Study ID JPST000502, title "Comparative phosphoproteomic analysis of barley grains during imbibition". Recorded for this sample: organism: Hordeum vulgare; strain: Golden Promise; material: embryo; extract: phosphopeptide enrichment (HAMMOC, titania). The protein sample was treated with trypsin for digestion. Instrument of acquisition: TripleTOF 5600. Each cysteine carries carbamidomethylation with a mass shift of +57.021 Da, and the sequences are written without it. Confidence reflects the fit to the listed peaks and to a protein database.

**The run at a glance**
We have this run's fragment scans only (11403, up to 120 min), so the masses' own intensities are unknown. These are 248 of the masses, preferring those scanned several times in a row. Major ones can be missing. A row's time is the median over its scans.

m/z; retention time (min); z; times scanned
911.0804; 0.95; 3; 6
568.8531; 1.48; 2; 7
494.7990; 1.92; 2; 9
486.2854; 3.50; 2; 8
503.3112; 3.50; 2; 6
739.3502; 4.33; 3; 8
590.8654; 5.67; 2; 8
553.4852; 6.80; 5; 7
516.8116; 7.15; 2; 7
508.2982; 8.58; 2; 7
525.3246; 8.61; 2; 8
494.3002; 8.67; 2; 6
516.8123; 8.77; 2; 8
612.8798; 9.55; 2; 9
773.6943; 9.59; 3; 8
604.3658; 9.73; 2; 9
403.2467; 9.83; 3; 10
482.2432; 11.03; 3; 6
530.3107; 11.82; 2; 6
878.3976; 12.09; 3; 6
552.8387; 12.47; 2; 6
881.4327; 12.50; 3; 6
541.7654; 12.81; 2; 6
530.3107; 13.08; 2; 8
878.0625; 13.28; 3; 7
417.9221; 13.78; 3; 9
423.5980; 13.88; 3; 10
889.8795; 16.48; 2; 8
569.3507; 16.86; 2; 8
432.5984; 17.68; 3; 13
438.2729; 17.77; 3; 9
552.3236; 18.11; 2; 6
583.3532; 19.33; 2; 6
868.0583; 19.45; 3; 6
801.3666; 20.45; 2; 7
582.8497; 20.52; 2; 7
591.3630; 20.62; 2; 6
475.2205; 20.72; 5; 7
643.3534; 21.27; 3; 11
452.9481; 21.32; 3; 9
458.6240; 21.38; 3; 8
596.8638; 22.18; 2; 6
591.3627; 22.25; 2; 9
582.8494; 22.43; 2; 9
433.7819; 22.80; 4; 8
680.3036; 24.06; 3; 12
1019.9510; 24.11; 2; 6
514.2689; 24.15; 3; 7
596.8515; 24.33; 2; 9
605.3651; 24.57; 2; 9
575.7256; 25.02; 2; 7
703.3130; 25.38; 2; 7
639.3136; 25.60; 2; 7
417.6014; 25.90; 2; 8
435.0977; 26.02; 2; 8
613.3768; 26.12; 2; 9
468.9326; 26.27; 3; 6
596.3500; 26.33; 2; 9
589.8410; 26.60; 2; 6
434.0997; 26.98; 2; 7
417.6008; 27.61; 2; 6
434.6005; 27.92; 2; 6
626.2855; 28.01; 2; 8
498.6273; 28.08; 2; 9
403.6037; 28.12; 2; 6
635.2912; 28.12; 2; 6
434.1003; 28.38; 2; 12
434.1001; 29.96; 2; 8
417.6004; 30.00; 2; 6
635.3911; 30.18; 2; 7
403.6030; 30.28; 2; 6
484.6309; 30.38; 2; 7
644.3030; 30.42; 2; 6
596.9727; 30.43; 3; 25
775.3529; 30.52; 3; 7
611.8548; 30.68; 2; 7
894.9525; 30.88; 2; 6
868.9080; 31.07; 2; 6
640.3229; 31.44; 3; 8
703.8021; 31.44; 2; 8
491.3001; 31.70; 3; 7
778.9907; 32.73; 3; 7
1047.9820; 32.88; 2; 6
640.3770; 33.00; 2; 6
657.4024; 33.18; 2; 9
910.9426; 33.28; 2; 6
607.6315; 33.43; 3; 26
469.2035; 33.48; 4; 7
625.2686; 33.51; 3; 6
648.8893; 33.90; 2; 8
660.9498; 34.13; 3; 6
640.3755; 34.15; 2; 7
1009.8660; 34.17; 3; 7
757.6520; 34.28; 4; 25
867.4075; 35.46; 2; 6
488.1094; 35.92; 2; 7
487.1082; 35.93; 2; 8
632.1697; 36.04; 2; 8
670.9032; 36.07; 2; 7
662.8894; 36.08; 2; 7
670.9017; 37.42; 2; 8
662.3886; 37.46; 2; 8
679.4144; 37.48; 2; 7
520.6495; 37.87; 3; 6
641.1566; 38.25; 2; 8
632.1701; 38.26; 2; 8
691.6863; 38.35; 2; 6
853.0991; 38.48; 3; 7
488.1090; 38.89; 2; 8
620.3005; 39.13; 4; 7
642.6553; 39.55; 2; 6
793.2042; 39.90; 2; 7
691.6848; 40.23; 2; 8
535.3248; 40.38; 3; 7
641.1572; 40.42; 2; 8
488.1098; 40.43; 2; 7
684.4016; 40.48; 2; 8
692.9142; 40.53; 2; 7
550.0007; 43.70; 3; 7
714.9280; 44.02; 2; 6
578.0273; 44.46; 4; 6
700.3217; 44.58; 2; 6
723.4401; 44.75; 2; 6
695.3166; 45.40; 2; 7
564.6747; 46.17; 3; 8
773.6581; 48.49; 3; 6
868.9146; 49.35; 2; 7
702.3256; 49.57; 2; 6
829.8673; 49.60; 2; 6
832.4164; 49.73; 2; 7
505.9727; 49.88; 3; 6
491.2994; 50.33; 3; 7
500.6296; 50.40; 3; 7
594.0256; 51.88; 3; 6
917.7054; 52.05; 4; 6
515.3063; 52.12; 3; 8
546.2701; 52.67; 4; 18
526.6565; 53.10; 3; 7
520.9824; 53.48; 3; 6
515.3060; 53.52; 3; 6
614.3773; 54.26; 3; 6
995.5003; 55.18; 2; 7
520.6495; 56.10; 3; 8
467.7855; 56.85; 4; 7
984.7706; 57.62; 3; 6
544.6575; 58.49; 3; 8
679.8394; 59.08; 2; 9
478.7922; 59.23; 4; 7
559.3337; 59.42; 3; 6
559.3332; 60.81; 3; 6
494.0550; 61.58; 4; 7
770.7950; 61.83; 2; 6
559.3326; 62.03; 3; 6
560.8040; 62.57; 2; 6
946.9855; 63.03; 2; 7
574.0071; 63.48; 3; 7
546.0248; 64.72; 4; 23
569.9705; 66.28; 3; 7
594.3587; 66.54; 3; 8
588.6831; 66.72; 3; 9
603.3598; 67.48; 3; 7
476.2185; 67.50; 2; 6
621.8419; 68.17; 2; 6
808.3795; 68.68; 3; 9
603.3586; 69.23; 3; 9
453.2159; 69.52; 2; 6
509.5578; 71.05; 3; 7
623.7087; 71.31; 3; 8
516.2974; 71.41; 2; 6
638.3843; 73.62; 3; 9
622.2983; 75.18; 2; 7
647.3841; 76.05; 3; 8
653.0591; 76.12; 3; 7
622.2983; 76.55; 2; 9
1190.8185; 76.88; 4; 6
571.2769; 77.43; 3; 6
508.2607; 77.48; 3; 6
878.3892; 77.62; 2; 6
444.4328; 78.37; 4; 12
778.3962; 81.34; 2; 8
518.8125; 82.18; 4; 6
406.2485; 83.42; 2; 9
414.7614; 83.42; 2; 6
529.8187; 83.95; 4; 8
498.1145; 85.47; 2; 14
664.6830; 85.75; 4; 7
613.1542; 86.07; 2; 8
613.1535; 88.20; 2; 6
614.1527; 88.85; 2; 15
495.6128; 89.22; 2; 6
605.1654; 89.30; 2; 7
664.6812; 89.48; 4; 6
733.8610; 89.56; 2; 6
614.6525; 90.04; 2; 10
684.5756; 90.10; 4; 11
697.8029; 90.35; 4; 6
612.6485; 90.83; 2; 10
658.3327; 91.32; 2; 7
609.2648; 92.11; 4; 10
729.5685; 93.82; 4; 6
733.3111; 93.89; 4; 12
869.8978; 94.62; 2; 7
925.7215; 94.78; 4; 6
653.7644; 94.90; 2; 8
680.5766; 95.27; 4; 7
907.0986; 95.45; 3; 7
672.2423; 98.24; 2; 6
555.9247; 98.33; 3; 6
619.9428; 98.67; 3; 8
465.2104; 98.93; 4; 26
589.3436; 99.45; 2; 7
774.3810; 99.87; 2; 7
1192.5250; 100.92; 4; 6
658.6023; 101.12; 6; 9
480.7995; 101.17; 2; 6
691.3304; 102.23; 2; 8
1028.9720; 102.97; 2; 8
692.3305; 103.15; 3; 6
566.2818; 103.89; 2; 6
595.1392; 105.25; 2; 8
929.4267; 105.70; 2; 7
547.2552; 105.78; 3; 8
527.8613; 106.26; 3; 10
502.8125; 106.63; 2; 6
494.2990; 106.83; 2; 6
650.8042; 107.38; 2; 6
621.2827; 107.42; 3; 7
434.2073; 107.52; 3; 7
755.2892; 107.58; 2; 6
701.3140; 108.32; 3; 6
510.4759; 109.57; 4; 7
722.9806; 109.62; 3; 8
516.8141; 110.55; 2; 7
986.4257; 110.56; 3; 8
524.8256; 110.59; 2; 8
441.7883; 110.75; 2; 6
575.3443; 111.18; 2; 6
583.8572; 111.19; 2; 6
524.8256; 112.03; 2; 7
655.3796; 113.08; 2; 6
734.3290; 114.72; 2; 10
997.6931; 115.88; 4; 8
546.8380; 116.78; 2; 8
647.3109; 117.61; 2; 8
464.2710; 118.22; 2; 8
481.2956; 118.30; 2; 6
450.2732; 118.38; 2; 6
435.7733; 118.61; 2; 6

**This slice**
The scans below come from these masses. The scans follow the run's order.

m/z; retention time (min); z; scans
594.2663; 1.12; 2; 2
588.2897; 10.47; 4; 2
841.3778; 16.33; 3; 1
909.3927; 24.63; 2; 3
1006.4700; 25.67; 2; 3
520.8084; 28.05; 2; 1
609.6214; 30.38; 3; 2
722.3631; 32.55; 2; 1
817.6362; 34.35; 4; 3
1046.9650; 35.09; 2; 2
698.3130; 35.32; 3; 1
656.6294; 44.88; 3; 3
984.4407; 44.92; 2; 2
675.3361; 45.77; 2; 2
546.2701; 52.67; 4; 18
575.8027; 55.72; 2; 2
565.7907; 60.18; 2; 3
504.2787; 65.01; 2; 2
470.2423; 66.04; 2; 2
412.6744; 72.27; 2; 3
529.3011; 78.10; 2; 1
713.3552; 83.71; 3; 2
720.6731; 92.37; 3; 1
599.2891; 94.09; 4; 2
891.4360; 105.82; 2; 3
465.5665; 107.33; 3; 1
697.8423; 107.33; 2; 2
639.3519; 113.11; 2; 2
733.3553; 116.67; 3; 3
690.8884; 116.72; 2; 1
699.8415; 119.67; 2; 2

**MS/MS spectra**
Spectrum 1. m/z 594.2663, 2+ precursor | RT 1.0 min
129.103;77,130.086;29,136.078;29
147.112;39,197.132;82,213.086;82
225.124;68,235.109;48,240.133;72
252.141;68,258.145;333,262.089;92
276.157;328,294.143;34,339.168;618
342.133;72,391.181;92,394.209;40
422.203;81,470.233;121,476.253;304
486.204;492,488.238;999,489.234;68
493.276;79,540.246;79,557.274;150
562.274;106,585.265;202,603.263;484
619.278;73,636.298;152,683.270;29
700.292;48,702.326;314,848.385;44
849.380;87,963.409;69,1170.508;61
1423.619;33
ID: [-17.0265]-QLNM[+15.9949]VDPDEK (prob. 0.99)
Matched peaks:
  147.112 y1
  276.157 y2
  391.181 y3
  488.238 y4
  603.263 y5
  702.326 y6
  849.380 y7
  963.409 y8
  225.124 b2
  339.168 b3
  486.204 b4
  585.265 b5
  700.292 b6
  129.103 y1-H2O
  130.086 y1-NH3
  258.145 y2-H2O
  470.233 y4-H2O
  422.203 b4-CH4SO
  636.298 b6-CH4SO
  683.270 b6-NH3
  848.385 b8-CH4SO
  197.132 a2
  557.274 a5
  213.086 int DP
  342.133 int PDE

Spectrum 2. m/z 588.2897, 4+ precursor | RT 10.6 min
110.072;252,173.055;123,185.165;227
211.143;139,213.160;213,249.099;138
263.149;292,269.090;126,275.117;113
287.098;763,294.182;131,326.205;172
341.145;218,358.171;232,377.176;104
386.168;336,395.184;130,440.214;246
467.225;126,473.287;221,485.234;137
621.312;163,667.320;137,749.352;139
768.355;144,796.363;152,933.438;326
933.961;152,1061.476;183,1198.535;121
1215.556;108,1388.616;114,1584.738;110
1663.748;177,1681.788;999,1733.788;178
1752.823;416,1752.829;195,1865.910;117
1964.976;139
ID: DGNVVLAPSNPRDEHQHW[+3.9949]FK (prob. 0.85)
Matched peaks:
  294.182 y2
  621.312 y4
  749.352 y11^2+
  1584.738 y12
  1681.788 y13
  1752.823 y14
  1865.910 y15
  1964.976 y16
  173.055 b2
  287.098 b3
  386.168 b4
  485.234 b5
  933.961 b17^2+
  269.090 b3-H2O
  467.225 b5-H2O
  358.171 a4
  185.165 int VL-CO
  213.160 int VL
  667.320 int PSNPRD
  110.072 imm H

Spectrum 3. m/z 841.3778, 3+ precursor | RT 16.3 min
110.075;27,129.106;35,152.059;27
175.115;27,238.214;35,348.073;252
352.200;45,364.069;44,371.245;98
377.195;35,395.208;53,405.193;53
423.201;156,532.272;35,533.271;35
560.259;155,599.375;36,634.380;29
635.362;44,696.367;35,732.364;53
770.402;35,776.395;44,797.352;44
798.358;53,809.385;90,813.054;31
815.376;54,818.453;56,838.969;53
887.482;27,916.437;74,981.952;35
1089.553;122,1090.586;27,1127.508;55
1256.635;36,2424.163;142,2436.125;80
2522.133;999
ID: [+42.0106]-AATHHPASPTGGKPSS[+79.9663]PSPPS[+79.9663]PVR (prob. 0.55) or [+42.0106]-AATHHPASPTGGKPSS[+79.9663]PS[+79.9663]PPSPVR (prob. 0.15) or [+42.0106]-AATHHPASPTGGKPS[+79.9663]SPSPPS[+79.9663]PVR (prob. 0.10)
The fragments leave the site open.
Matched peaks, taking the likeliest candidate:
  371.245 y3
  916.437 y8
  981.952 y19^2+
  423.201 b4
  560.259 b5
  815.376 b8
  1127.508 b12
  634.380 y6-H3PO4
  818.453 y8-H3PO4
  797.352 y15-NH3^2+
  405.193 b4-H2O
  395.208 a4
  2522.133 precursor

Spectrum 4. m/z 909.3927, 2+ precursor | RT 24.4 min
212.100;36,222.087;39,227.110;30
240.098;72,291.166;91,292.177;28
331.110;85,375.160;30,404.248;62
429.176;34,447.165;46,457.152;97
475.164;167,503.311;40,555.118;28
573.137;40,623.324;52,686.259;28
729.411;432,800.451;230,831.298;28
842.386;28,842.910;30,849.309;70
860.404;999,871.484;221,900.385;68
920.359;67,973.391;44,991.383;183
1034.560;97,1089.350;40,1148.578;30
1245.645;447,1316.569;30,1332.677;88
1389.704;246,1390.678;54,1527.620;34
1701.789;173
ID: T[+79.9663]SCGSPNYAAPEVISGK (prob. 0.60) or TS[+79.9663]CGSPNYAAPEVISGK (prob. 0.40)
The fragments leave the site open.
Matched peaks, taking the likeliest candidate:
  291.166 y3
  404.248 y4
  503.311 y5
  729.411 y7
  800.451 y8
  871.484 y9
  1034.560 y10
  1148.578 y11
  1245.645 y12
  623.324 y12^2+
  1332.677 y13
  1389.704 y14
  573.137 b5
  1089.350 b10
  1527.620 b14
  331.110 b3-H3PO4
  475.164 b5-H3PO4
  555.118 b5-H2O
  686.259 b7-H3PO4
  849.309 b8-H3PO4
  920.359 b9-H3PO4
  991.383 b10-H3PO4
  1316.569 b13-H3PO4
  860.404 precursor-H3PO4^2+
  900.385 precursor-H2O^2+
  212.100 int PN

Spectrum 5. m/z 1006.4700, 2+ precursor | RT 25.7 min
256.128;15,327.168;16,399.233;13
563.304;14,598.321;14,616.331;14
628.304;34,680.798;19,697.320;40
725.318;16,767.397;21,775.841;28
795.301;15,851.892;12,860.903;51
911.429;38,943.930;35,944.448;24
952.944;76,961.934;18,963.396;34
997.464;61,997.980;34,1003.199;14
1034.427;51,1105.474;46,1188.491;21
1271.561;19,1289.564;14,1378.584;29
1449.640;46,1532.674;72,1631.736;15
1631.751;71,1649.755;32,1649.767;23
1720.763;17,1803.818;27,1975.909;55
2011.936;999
ID: REIGGDS[+79.9663]PAAATTAATVATTA (prob. 0.99)
Matched peaks:
  563.304 y6
  399.233 b3
  628.304 b6
  795.301 b7
  963.396 b9
  1034.427 b10
  1105.474 b11
  1378.584 b14
  1449.640 b15
  725.318 b15^2+
  775.841 b16^2+
  1649.755 b17
  1720.763 b18
  860.903 b18^2+
  911.429 b19^2+
  961.934 b20^2+
  616.331 y7-H2O
  697.320 b7-H3PO4
  1188.491 b12-H2O
  1289.564 b13-H2O
  680.798 b14-H2O^2+
  1532.674 b16-H2O
  1631.736 b17-H2O
  851.892 b18-H2O^2+
  1803.818 b19-H2O
  952.944 b20-H2O^2+
  997.464 precursor-H2O^2+
  2011.936 precursor

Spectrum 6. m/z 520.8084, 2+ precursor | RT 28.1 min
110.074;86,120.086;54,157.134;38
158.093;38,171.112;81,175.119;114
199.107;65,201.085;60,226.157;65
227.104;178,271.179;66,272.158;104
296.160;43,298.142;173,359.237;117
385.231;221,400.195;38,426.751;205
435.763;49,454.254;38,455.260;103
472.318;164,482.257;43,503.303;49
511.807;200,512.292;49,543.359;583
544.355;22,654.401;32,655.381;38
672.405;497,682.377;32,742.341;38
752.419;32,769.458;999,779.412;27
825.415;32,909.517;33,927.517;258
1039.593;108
ID: IGTPEALALR (prob. 0.99)
Matched peaks:
  175.119 y1
  359.237 y3
  472.318 y4
  543.359 y5
  672.405 y6
  769.458 y7
  385.231 y7^2+
  435.763 y8^2+
  927.517 y9
  171.112 b2
  272.158 b3
  682.377 b7
  158.093 y1-NH3
  271.179 y2-NH3
  654.401 y6-H2O
  655.381 y6-NH3
  752.419 y7-NH3
  426.751 y8-H2O^2+
  909.517 y9-H2O
  455.260 y9-H2O^2+
  511.807 precursor-H2O^2+
  512.292 precursor-NH3^2+
  199.107 int TP
  201.085 int EA
  227.104 int PE
  482.257 int PEALA

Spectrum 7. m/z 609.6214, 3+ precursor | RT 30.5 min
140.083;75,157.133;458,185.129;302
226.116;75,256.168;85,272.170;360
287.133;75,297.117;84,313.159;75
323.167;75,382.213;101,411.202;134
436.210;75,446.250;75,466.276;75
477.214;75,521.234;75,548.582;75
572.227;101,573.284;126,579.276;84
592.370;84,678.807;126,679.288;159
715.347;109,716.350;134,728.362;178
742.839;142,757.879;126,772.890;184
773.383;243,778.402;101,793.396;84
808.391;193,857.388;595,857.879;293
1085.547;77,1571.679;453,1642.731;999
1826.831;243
ID: not identified

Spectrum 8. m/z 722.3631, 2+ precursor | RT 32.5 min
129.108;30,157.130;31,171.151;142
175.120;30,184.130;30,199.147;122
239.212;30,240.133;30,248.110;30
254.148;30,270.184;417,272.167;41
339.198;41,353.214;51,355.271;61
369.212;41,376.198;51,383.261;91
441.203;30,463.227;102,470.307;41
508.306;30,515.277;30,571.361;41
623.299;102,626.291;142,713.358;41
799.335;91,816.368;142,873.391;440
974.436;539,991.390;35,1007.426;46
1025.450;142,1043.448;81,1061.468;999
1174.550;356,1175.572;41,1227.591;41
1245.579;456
ID: VVALSTGW[+3.9949]YSGGSR (prob. 0.90)
Matched peaks:
  175.120 y1
  376.198 y4
  463.227 y5
  626.291 y6
  816.368 y7
  873.391 y8
  974.436 y9
  1061.468 y10
  1174.550 y11
  1245.579 y12
  623.299 y12^2+
  199.147 b2
  270.184 b3
  383.261 b4
  799.335 y7-NH3
  1043.448 y10-H2O
  1227.591 y12-H2O
  171.151 a2
  355.271 a4
  713.358 precursor-H2O^2+

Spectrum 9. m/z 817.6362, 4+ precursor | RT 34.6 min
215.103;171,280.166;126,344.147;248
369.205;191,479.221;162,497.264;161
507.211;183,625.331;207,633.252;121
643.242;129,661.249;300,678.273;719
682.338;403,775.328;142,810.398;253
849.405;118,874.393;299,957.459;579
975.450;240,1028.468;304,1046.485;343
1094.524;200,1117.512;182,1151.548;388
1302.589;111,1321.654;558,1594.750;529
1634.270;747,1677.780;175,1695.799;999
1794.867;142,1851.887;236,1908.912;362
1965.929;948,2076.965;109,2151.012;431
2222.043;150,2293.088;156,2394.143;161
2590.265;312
ID: VDEYGNPVTAAGQGGGVTGTDGLGHFQGQQHGR (prob. 0.99)
Matched peaks:
  369.205 y3
  497.264 y4
  682.338 y6
  810.398 y7
  957.459 y8
  1094.524 y9
  1151.548 y10
  1321.654 y12
  1594.750 y15
  1695.799 y16
  1794.867 y17
  1851.887 y18
  1908.912 y19
  1965.929 y20
  2151.012 y22
  2222.043 y23
  2293.088 y24
  2394.143 y25
  2590.265 y27
  215.103 b2
  344.147 b3
  507.211 b4
  678.273 b6
  775.328 b7
  874.393 b8
  975.450 b9
  1046.485 b10
  1117.512 b11
  1302.589 b13
  1677.780 y16-H2O
  2076.965 y21-NH3
  661.249 b6-NH3
  1028.468 b10-H2O
  1634.270 precursor^2+

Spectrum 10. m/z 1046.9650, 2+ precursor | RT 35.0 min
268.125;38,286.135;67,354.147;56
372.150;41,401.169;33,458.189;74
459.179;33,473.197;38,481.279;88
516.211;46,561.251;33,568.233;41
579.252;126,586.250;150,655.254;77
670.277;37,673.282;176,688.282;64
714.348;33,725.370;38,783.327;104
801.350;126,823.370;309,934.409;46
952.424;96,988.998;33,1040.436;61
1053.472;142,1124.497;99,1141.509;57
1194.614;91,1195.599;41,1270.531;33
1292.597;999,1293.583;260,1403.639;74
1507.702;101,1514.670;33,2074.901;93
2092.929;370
ID: [+42.0106]-ATADGQSQPAATEPFPS[+79.9663]PAK (prob. 0.99)
Matched peaks:
  579.252 y5
  823.370 y7
  952.424 y8
  1053.472 y9
  1124.497 y10
  1292.597 y12
  1507.702 y14
  286.135 b3
  401.169 b4
  458.189 b5
  586.250 b6
  673.282 b7
  801.350 b8
  1141.509 b12
  1270.531 b13
  1514.670 b15
  481.279 y5-H3PO4
  561.251 y5-H2O
  934.409 y8-H2O
  1194.614 y12-H3PO4
  1403.639 y13-NH3
  268.125 b3-H2O
  568.233 b6-H2O
  783.327 b8-H2O
  2092.929 precursor
  372.150 int ADGQ

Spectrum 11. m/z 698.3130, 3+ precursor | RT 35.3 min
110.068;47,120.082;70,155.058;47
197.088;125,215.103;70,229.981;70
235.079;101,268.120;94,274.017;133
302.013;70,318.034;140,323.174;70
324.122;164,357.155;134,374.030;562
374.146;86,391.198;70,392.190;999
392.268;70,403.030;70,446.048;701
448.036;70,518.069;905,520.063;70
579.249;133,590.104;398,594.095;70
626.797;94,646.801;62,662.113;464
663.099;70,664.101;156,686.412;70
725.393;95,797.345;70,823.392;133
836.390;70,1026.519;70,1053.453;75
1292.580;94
Same neutral mass as scan 10, in a different charge state and at about the same time. The peaks in common include that scan's y5, y9 and y12.
ID: [+42.0106]-ATADGQSQPAATEPFPS[+79.9663]PAK (prob. 0.90)
Matched peaks:
  579.249 y5
  1053.453 y9
  1292.580 y12
  646.801 y12^2+
  215.103 b2
  725.393 y7-H3PO4
  1026.519 y10-H3PO4
  197.088 b2-H2O
  120.082 imm F

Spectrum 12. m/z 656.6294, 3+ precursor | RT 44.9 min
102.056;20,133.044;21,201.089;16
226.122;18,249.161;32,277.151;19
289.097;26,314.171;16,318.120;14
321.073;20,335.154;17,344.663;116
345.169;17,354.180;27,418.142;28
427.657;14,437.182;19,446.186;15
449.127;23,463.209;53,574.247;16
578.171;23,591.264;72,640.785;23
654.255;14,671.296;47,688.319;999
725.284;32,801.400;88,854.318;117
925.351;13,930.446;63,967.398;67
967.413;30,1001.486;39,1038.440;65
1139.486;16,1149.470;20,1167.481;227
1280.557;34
ID: LYCCQELAEIPQQCR (prob. 0.99)
Matched peaks:
  335.154 y2
  463.209 y3
  591.264 y4
  688.319 y5
  344.663 y5^2+
  801.400 y6
  930.446 y7
  1001.486 y8
  277.151 b2
  437.182 b3
  725.284 b5
  854.318 b6
  967.398 b7
  1038.440 b8
  1167.481 b9
  1280.557 b10
  318.120 y2-NH3
  446.186 y3-NH3
  574.247 y4-NH3
  671.296 y5-NH3
  1149.470 b9-H2O
  249.161 a2
  1139.486 a9
  201.089 int AE
  289.097 int CQ
  314.171 int ELA
  354.180 int PQQ
  418.142 int CQE
  449.127 int CCQ
  578.171 int CCQE
  102.056 imm E
  133.044 imm C(cam)

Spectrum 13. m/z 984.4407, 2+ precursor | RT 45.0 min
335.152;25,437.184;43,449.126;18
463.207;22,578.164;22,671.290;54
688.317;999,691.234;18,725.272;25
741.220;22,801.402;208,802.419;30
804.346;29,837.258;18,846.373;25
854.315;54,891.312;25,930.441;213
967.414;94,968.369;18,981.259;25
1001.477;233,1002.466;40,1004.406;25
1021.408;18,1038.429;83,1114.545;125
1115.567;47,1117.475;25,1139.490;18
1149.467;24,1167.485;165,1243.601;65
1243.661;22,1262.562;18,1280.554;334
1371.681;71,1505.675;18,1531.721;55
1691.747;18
Same neutral mass as scan 12, in a different charge state and at about the same time. The peaks in common include that scan's b9, b10, y2, y3, y5, y6, y7 and y8.
ID: LYCCQELAEIPQQCR (prob. 0.99)
Matched peaks:
  335.152 y2
  463.207 y3
  688.317 y5
  801.402 y6
  930.441 y7
  1001.477 y8
  1114.545 y9
  1243.601 y10
  1371.681 y11
  1531.721 y12
  1691.747 y13
  846.373 y13^2+
  437.184 b3
  725.272 b5
  854.315 b6
  967.414 b7
  1038.429 b8
  1167.485 b9
  1280.554 b10
  1505.675 b12
  671.290 y5-NH3
  1021.408 b8-NH3
  1149.467 b9-H2O
  1262.562 b10-H2O
  1139.490 a9
  449.126 int CCQ

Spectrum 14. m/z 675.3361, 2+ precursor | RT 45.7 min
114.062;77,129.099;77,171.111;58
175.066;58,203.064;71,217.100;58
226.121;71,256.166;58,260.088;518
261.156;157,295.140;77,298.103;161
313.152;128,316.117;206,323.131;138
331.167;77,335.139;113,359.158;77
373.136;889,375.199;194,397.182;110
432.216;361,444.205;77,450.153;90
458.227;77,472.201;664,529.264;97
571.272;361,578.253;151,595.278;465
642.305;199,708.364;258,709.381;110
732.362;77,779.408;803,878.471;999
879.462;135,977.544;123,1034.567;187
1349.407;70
ID: [+42.0106]-ASDGVVALYGNNK (prob. 0.99)
Matched peaks:
  261.156 y2
  375.199 y3
  432.216 y4
  595.278 y5
  708.364 y6
  779.408 y7
  878.471 y8
  977.544 y9
  1034.567 y10
  316.117 b3
  373.136 b4
  472.201 b5
  571.272 b6
  642.305 b7
  578.253 y5-NH3
  298.103 b3-H2O
  444.205 a5
  171.111 int VA
  203.064 int SD
  256.166 int GVV
  260.088 int SDG
  359.158 int SDGV

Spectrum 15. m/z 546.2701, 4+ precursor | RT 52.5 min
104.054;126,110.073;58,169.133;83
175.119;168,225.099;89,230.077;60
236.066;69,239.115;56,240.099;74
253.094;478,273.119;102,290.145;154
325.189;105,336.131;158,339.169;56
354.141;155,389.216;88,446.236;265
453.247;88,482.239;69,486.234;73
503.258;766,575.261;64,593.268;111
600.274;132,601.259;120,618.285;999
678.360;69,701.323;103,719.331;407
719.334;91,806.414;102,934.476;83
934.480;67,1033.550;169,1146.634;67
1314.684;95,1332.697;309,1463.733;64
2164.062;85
ID: no confident match

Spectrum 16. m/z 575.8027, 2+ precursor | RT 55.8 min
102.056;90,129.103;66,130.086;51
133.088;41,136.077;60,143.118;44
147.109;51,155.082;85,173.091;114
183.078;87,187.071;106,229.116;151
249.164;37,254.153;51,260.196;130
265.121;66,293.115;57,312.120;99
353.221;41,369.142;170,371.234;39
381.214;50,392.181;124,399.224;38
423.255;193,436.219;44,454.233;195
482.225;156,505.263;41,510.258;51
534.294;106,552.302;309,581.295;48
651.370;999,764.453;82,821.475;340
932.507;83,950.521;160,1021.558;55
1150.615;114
ID: EAEGIVEYLK (prob. 0.99)
Matched peaks:
  260.196 y2
  423.255 y3
  552.302 y4
  651.370 y5
  764.453 y6
  821.475 y7
  950.521 y8
  1021.558 y9
  129.103 y1-H2O
  130.086 y1-NH3
  534.294 y4-H2O
  932.507 y8-H2O
  183.078 b2-H2O
  312.120 b3-H2O
  369.142 b4-H2O
  482.225 b5-H2O
  581.295 b6-H2O
  102.056 a1
  173.091 a2
  187.071 int EG
  229.116 int VE
  293.115 int EY
  392.181 int VEY
  399.224 int EGIV
  505.263 int IVEY
  136.077 imm Y

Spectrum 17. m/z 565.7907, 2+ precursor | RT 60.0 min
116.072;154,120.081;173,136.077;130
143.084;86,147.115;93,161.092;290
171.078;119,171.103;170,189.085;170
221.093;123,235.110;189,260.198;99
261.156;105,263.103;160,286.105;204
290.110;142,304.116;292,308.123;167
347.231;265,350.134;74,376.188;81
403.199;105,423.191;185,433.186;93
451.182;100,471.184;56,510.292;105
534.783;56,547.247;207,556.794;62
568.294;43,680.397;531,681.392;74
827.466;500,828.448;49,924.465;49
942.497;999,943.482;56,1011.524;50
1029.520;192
ID: TSDFLGYSIK (prob. 0.99)
Matched peaks:
  147.115 y1
  260.198 y2
  347.231 y3
  510.292 y4
  680.397 y6
  827.466 y7
  942.497 y8
  1029.520 y9
  189.085 b2
  304.116 b3
  451.182 b4
  924.465 y8-H2O
  1011.524 y9-H2O
  171.078 b2-H2O
  286.105 b3-H2O
  161.092 a2
  556.794 precursor-H2O^2+
  221.093 int GY
  263.103 int DF
  308.123 int GYS
  350.134 int SDF
  376.188 int DFL
  120.081 imm F
  136.077 imm Y

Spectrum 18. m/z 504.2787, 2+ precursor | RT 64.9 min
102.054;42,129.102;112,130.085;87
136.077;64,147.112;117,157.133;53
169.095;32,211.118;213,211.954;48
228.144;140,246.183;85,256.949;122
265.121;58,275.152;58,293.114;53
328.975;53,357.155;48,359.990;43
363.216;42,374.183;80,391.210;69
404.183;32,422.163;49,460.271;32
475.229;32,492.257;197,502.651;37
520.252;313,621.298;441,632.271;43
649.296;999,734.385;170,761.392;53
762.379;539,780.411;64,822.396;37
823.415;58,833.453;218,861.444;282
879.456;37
ID: ARYEEIVK (prob. 0.99)
Matched peaks:
  147.112 y1
  246.183 y2
  780.411 y6
  228.144 b2
  391.210 b3
  520.252 b4
  649.296 b5
  762.379 b6
  861.444 b7
  129.102 y1-H2O
  130.085 y1-NH3
  211.118 b2-NH3
  374.183 b3-NH3
  632.271 b5-NH3
  363.216 a3
  492.257 a4
  621.298 a5
  734.385 a6
  833.453 a7
  265.121 int YE-CO
  293.114 int YE
  102.054 imm E
  136.077 imm Y

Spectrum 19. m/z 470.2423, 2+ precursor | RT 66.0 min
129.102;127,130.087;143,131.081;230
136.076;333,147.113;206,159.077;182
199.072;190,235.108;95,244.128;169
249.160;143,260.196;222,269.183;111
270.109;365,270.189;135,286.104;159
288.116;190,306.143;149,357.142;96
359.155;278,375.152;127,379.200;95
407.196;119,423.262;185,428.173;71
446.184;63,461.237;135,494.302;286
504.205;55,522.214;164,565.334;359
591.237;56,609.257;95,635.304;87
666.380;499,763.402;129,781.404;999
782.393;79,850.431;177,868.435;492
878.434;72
ID: ASDTAAYIK (prob. 0.99)
Matched peaks:
  147.113 y1
  260.196 y2
  423.262 y3
  494.302 y4
  565.334 y5
  666.380 y6
  781.404 y7
  868.435 y8
  159.077 b2
  375.152 b4
  446.184 b5
  129.102 y1-H2O
  130.087 y1-NH3
  763.402 y7-H2O
  850.431 y8-H2O
  357.142 b4-H2O
  428.173 b5-H2O
  131.081 a2
  461.237 precursor-H2O^2+
  235.108 int AY
  244.128 int TAA
  306.143 int AAY
  359.155 int DTAA
  136.076 imm Y

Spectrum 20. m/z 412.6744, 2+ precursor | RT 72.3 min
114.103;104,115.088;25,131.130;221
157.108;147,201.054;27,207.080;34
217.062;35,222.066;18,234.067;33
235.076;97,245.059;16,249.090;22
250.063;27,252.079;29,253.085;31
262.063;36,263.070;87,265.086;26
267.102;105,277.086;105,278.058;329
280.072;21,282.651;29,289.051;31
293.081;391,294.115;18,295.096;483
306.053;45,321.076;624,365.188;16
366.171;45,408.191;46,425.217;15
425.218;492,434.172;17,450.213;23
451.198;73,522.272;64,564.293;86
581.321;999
ID: no confident match

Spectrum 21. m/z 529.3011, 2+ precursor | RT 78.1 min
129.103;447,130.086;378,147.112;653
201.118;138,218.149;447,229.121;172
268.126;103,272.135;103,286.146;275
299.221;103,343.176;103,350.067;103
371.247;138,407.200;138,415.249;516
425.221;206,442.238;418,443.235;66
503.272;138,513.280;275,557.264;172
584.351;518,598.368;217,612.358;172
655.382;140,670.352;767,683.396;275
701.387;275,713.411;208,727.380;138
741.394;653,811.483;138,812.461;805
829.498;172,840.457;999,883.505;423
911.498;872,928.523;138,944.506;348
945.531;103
ID: IDGLRDAVAK (prob. 0.85)
Matched peaks:
  147.112 y1
  218.149 y2
  829.498 y8
  415.249 y8^2+
  944.506 y9
  229.121 b2
  670.352 b6
  741.394 b7
  840.457 b8
  911.498 b9
  129.103 y1-H2O
  130.086 y1-NH3
  811.483 y8-H2O
  812.461 y8-NH3
  268.126 b3-H2O
  883.505 a9
  272.135 int RD
  343.176 int RDA

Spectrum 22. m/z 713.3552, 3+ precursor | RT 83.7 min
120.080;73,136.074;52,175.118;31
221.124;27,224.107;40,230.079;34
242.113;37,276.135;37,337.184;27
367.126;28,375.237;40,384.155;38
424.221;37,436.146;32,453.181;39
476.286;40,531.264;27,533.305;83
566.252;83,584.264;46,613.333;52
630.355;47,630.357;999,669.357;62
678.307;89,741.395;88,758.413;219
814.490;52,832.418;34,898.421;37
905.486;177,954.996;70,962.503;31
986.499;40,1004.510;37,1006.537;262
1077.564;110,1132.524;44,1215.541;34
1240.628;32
ID: DNPGSISLNYATFQPGTTVR (prob. 0.99)
Matched peaks:
  175.118 y1
  375.237 y3
  476.286 y4
  533.305 y5
  630.357 y6
  758.413 y7
  905.486 y8
  1006.537 y9
  1077.564 y10
  1240.628 y11
  954.996 y18^2+
  230.079 b2
  384.155 b4
  584.264 b6
  898.421 b9
  1132.524 b11
  613.333 y6-NH3
  741.395 y7-NH3
  367.126 b4-NH3
  453.181 b5-H2O
  566.252 b6-H2O
  1215.541 b12-H2O
  242.113 int PGS
  276.135 int FQ
  120.080 imm F
  136.074 imm Y

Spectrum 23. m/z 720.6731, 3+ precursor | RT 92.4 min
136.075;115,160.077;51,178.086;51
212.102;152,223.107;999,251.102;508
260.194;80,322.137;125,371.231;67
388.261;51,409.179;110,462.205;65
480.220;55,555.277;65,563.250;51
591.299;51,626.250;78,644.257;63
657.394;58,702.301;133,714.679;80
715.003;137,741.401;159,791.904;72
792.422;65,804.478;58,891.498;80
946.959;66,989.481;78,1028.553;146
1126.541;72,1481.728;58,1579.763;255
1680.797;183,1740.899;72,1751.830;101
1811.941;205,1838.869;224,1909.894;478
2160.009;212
ID: SYASATPNLEHSFS[+79.9663]SIQLK (prob. 0.60) or SYASATPNLEHSFSS[+79.9663]IQLK (prob. 0.30) or SYASATPNLEHS[+79.9663]FSSIQLK (prob. 0.10)
The fragments leave the site open.
Matched peaks, taking the likeliest candidate:
  260.194 y2
  388.261 y3
  989.481 y8
  1126.541 y9
  1579.763 y13
  1680.797 y14
  1751.830 y15
  1838.869 y16
  1909.894 y17
  251.102 b2
  322.137 b3
  409.179 b4
  371.231 y3-NH3
  657.394 y6-H3PO4
  891.498 y8-H3PO4
  1028.553 y9-H3PO4
  741.401 y13-H3PO4^2+
  791.904 y14-H3PO4^2+
  1740.899 y16-H3PO4
  1811.941 y17-H3PO4
  946.959 y17-NH3^2+
  462.205 b5-H2O
  563.250 b6-H2O
  223.107 a2
  714.679 precursor-H2O^3+
  715.003 precursor-NH3^3+
  2160.009 precursor
  212.102 int PN
  136.075 imm Y

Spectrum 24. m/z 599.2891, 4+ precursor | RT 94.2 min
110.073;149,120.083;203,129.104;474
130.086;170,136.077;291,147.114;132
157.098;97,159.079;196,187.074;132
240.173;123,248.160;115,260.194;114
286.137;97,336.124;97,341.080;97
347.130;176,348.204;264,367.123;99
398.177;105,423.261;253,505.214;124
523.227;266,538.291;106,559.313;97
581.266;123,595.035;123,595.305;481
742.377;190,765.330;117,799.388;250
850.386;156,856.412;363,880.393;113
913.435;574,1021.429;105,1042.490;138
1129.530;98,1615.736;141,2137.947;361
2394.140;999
ID: KKPSGGSHGGKDESEGGGFGDYLK (prob. 0.99)
Matched peaks:
  147.114 y1
  260.194 y2
  423.261 y3
  538.291 y4
  595.305 y5
  742.377 y6
  799.388 y7
  856.412 y8
  913.435 y9
  1042.490 y10
  1129.530 y11
  1615.736 y16
  2137.947 y22
  129.104 b2^2+
  130.086 y1-NH3
  240.173 b2-NH3
  595.035 precursor-NH3^4+
  2394.140 precursor
  523.227 int PSGGSH
  110.073 imm H
  120.083 imm F
  136.077 imm Y

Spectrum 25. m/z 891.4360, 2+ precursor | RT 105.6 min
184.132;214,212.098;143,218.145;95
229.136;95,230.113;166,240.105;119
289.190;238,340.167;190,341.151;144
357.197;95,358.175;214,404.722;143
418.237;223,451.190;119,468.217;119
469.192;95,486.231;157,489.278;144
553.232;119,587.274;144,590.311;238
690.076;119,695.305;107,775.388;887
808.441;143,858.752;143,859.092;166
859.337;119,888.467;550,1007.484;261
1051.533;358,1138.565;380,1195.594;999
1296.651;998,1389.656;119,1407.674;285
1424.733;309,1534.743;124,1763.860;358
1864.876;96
ID: GTAQQTGSYIGQTAEAAK (prob. 0.99)
Matched peaks:
  289.190 y3
  418.237 y4
  590.311 y6
  775.388 y8
  888.467 y9
  1051.533 y10
  1138.565 y11
  1195.594 y12
  1296.651 y13
  230.113 b3
  358.175 b4
  486.231 b5
  587.274 b6
  1007.484 b10
  1407.674 y14-NH3
  1534.743 y15-H2O
  340.167 b4-H2O
  341.151 b4-NH3
  468.217 b5-H2O

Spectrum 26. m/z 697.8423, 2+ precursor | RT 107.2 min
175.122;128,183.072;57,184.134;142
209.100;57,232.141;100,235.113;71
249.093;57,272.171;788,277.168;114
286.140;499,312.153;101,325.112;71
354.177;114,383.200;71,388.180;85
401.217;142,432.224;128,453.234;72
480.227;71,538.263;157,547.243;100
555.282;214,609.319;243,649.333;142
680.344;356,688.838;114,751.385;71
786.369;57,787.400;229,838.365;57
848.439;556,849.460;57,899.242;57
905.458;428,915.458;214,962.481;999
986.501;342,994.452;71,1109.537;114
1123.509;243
ID: LGDFGGPAAAHEPR (prob. 0.99)
Matched peaks:
  175.122 y1
  272.171 y2
  401.217 y3
  538.263 y4
  609.319 y5
  680.344 y6
  751.385 y7
  848.439 y8
  905.458 y9
  453.234 y9^2+
  962.481 y10
  1109.537 y11
  555.282 y11^2+
  286.140 b3
  547.243 b6
  786.369 b9
  1123.509 b12
  383.200 y3-H2O
  688.838 precursor-H2O^2+

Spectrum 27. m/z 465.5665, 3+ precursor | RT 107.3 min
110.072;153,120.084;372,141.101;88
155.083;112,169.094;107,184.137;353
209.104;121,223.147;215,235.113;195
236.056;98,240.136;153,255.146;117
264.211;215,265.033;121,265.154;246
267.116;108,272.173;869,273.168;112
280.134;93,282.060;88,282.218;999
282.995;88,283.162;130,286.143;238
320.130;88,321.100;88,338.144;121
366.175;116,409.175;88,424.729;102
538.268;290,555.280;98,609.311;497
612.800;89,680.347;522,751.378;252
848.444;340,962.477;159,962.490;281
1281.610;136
The same neutral mass as scan 26, at another charge and at about the same time. Recurring here: scan 26's y2, y4, y5, y6, y7, y8, y10 and y11^2+.
ID: LGDFGGPAAAHEPR (prob. 0.99)
Matched peaks:
  272.173 y2
  538.268 y4
  609.311 y5
  680.347 y6
  751.378 y7
  848.444 y8
  424.729 y8^2+
  962.477 y10
  555.280 y11^2+
  612.800 y12^2+
  1281.610 y13
  286.143 b3
  255.146 y2-NH3
  155.083 int GP
  209.104 int AH
  240.136 int PAA
  110.072 imm H
  120.084 imm F

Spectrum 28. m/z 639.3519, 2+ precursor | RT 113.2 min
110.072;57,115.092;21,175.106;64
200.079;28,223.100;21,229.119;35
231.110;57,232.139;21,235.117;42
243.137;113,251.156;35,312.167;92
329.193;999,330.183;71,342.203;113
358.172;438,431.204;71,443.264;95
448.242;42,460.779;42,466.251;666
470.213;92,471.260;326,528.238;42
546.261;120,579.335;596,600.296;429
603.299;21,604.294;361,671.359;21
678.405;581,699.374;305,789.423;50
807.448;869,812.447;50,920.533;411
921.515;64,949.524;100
ID: [-17.0265]-QFVLEVIHPGR (prob. 0.75) or [-17.0265]-QFVLEVLHPGR (prob. 0.25)
The sequence fits with Ile and with Leu.
Matched peaks, taking the likeliest candidate:
  232.139 y2
  329.193 y3
  466.251 y4
  579.335 y5
  678.405 y6
  807.448 y7
  920.533 y8
  358.172 b3
  471.260 b4
  600.296 b5
  699.374 b6
  812.447 b7
  949.524 b8
  312.167 y3-NH3
  448.242 y4-H2O
  789.423 y7-H2O
  231.110 a2
  330.183 a3
  443.264 a4
  921.515 a8
  229.119 int EV
  235.117 int HP
  342.203 int VLE
  110.072 imm H

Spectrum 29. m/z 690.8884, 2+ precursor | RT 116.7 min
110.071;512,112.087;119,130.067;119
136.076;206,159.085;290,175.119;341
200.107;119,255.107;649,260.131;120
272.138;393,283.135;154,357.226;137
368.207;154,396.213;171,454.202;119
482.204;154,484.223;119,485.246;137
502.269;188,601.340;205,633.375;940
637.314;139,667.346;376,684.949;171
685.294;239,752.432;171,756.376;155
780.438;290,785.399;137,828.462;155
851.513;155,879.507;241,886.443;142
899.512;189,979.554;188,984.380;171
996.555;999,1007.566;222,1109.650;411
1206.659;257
ID: DRLPANLVQAQR (prob. 0.99)
Matched peaks:
  175.119 y1
  502.269 y4
  601.340 y5
  828.462 y7
  899.512 y8
  996.555 y9
  1109.650 y10
  633.375 y11^2+
  272.138 b2
  667.346 b6
  780.438 b7
  879.507 b8
  1007.566 b9
  1206.659 b11
  485.246 y4-NH3
  255.107 b2-NH3
  357.226 a3
  851.513 a8
  112.087 imm R-NH3

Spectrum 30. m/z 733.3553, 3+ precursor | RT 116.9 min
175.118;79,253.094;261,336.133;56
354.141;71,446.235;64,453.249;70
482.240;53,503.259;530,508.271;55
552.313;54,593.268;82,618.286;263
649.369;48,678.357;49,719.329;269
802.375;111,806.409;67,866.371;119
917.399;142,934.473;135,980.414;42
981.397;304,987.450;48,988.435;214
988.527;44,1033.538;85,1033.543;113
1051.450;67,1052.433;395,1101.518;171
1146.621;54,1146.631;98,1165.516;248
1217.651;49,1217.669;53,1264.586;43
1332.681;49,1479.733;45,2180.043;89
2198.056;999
ID: DHTKPVQQVLADM[+15.9949]TNGGVDR isolated at M+1 (prob. 0.90)
Matched peaks:
  175.118 y1
  446.235 y4
  503.259 y5
  980.414 y9
  1051.450 y10
  253.094 b2
  354.141 b3
  482.240 b4
  678.357 b6
  806.409 b7
  934.473 b8
  1033.543 b9
  1146.631 b10
  1217.669 b11
  1332.681 b12
  1479.733 b13
  987.450 y10-CH4SO
  336.133 b3-H2O
  508.271 b9-H2O^2+
  453.249 int PVQQ
  552.313 int PVQQV

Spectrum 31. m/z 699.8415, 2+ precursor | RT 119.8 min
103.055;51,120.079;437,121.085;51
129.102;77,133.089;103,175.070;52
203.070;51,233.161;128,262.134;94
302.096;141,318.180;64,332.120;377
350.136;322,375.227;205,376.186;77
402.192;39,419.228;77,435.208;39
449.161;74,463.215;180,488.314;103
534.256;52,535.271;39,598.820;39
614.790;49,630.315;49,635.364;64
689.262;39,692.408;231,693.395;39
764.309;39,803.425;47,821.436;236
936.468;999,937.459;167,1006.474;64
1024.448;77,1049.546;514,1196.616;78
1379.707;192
ID: DSFLDEGFILDK (prob. 0.99)
Matched peaks:
  375.227 y3
  488.314 y4
  635.364 y5
  692.408 y6
  821.436 y7
  936.468 y8
  1049.546 y9
  1196.616 y10
  598.820 y10^2+
  203.070 b2
  350.136 b3
  463.215 b4
  764.309 b7
  1024.448 b9
  129.102 y1-H2O
  803.425 y7-H2O
  332.120 b3-H2O
  175.070 a2
  302.096 int DEG
  318.180 int GFI
  376.186 int FLD
  120.079 imm F

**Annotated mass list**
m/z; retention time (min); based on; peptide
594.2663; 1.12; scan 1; [-17.0265]-QLNM[+15.9949]VDPDEK
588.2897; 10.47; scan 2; DGNVVLAPSNPRDEHQHW[+3.9949]FK
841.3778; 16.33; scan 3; [+42.0106]-AATHHPASPTGGKPSS[+79.9663]PSPPS[+79.9663]PVR (uncertain)
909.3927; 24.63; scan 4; T[+79.9663]SCGSPNYAAPEVISGK (site uncertain)
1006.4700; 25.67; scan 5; REIGGDS[+79.9663]PAAATTAATVATTA
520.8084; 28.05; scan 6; IGTPEALALR
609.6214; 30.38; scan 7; unlabelled
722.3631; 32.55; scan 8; VVALSTGW[+3.9949]YSGGSR
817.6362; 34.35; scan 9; VDEYGNPVTAAGQGGGVTGTDGLGHFQGQQHGR
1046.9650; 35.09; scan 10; [+42.0106]-ATADGQSQPAATEPFPS[+79.9663]PAK
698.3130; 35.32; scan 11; [+42.0106]-ATADGQSQPAATEPFPS[+79.9663]PAK
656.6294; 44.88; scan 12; LYCCQELAEIPQQCR
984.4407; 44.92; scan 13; LYCCQELAEIPQQCR
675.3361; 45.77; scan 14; [+42.0106]-ASDGVVALYGNNK
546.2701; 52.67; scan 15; unlabelled
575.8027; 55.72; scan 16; EAEGIVEYLK
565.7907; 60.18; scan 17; TSDFLGYSIK
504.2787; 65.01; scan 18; ARYEEIVK
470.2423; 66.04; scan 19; ASDTAAYIK
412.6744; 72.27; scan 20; unlabelled
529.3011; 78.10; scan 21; IDGLRDAVAK
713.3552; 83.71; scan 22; DNPGSISLNYATFQPGTTVR
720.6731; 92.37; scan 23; SYASATPNLEHSFS[+79.9663]SIQLK (site uncertain)
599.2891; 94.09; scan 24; KKPSGGSHGGKDESEGGGFGDYLK
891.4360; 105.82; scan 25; GTAQQTGSYIGQTAEAAK
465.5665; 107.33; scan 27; LGDFGGPAAAHEPR
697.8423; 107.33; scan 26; LGDFGGPAAAHEPR
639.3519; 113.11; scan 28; [-17.0265]-QFVLEVIHPGR (I or L uncertain)
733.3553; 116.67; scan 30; DHTKPVQQVLADM[+15.9949]TNGGVDR isolated at M+1
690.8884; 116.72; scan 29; DRLPANLVQAQR
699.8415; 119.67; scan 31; DSFLDEGFILDK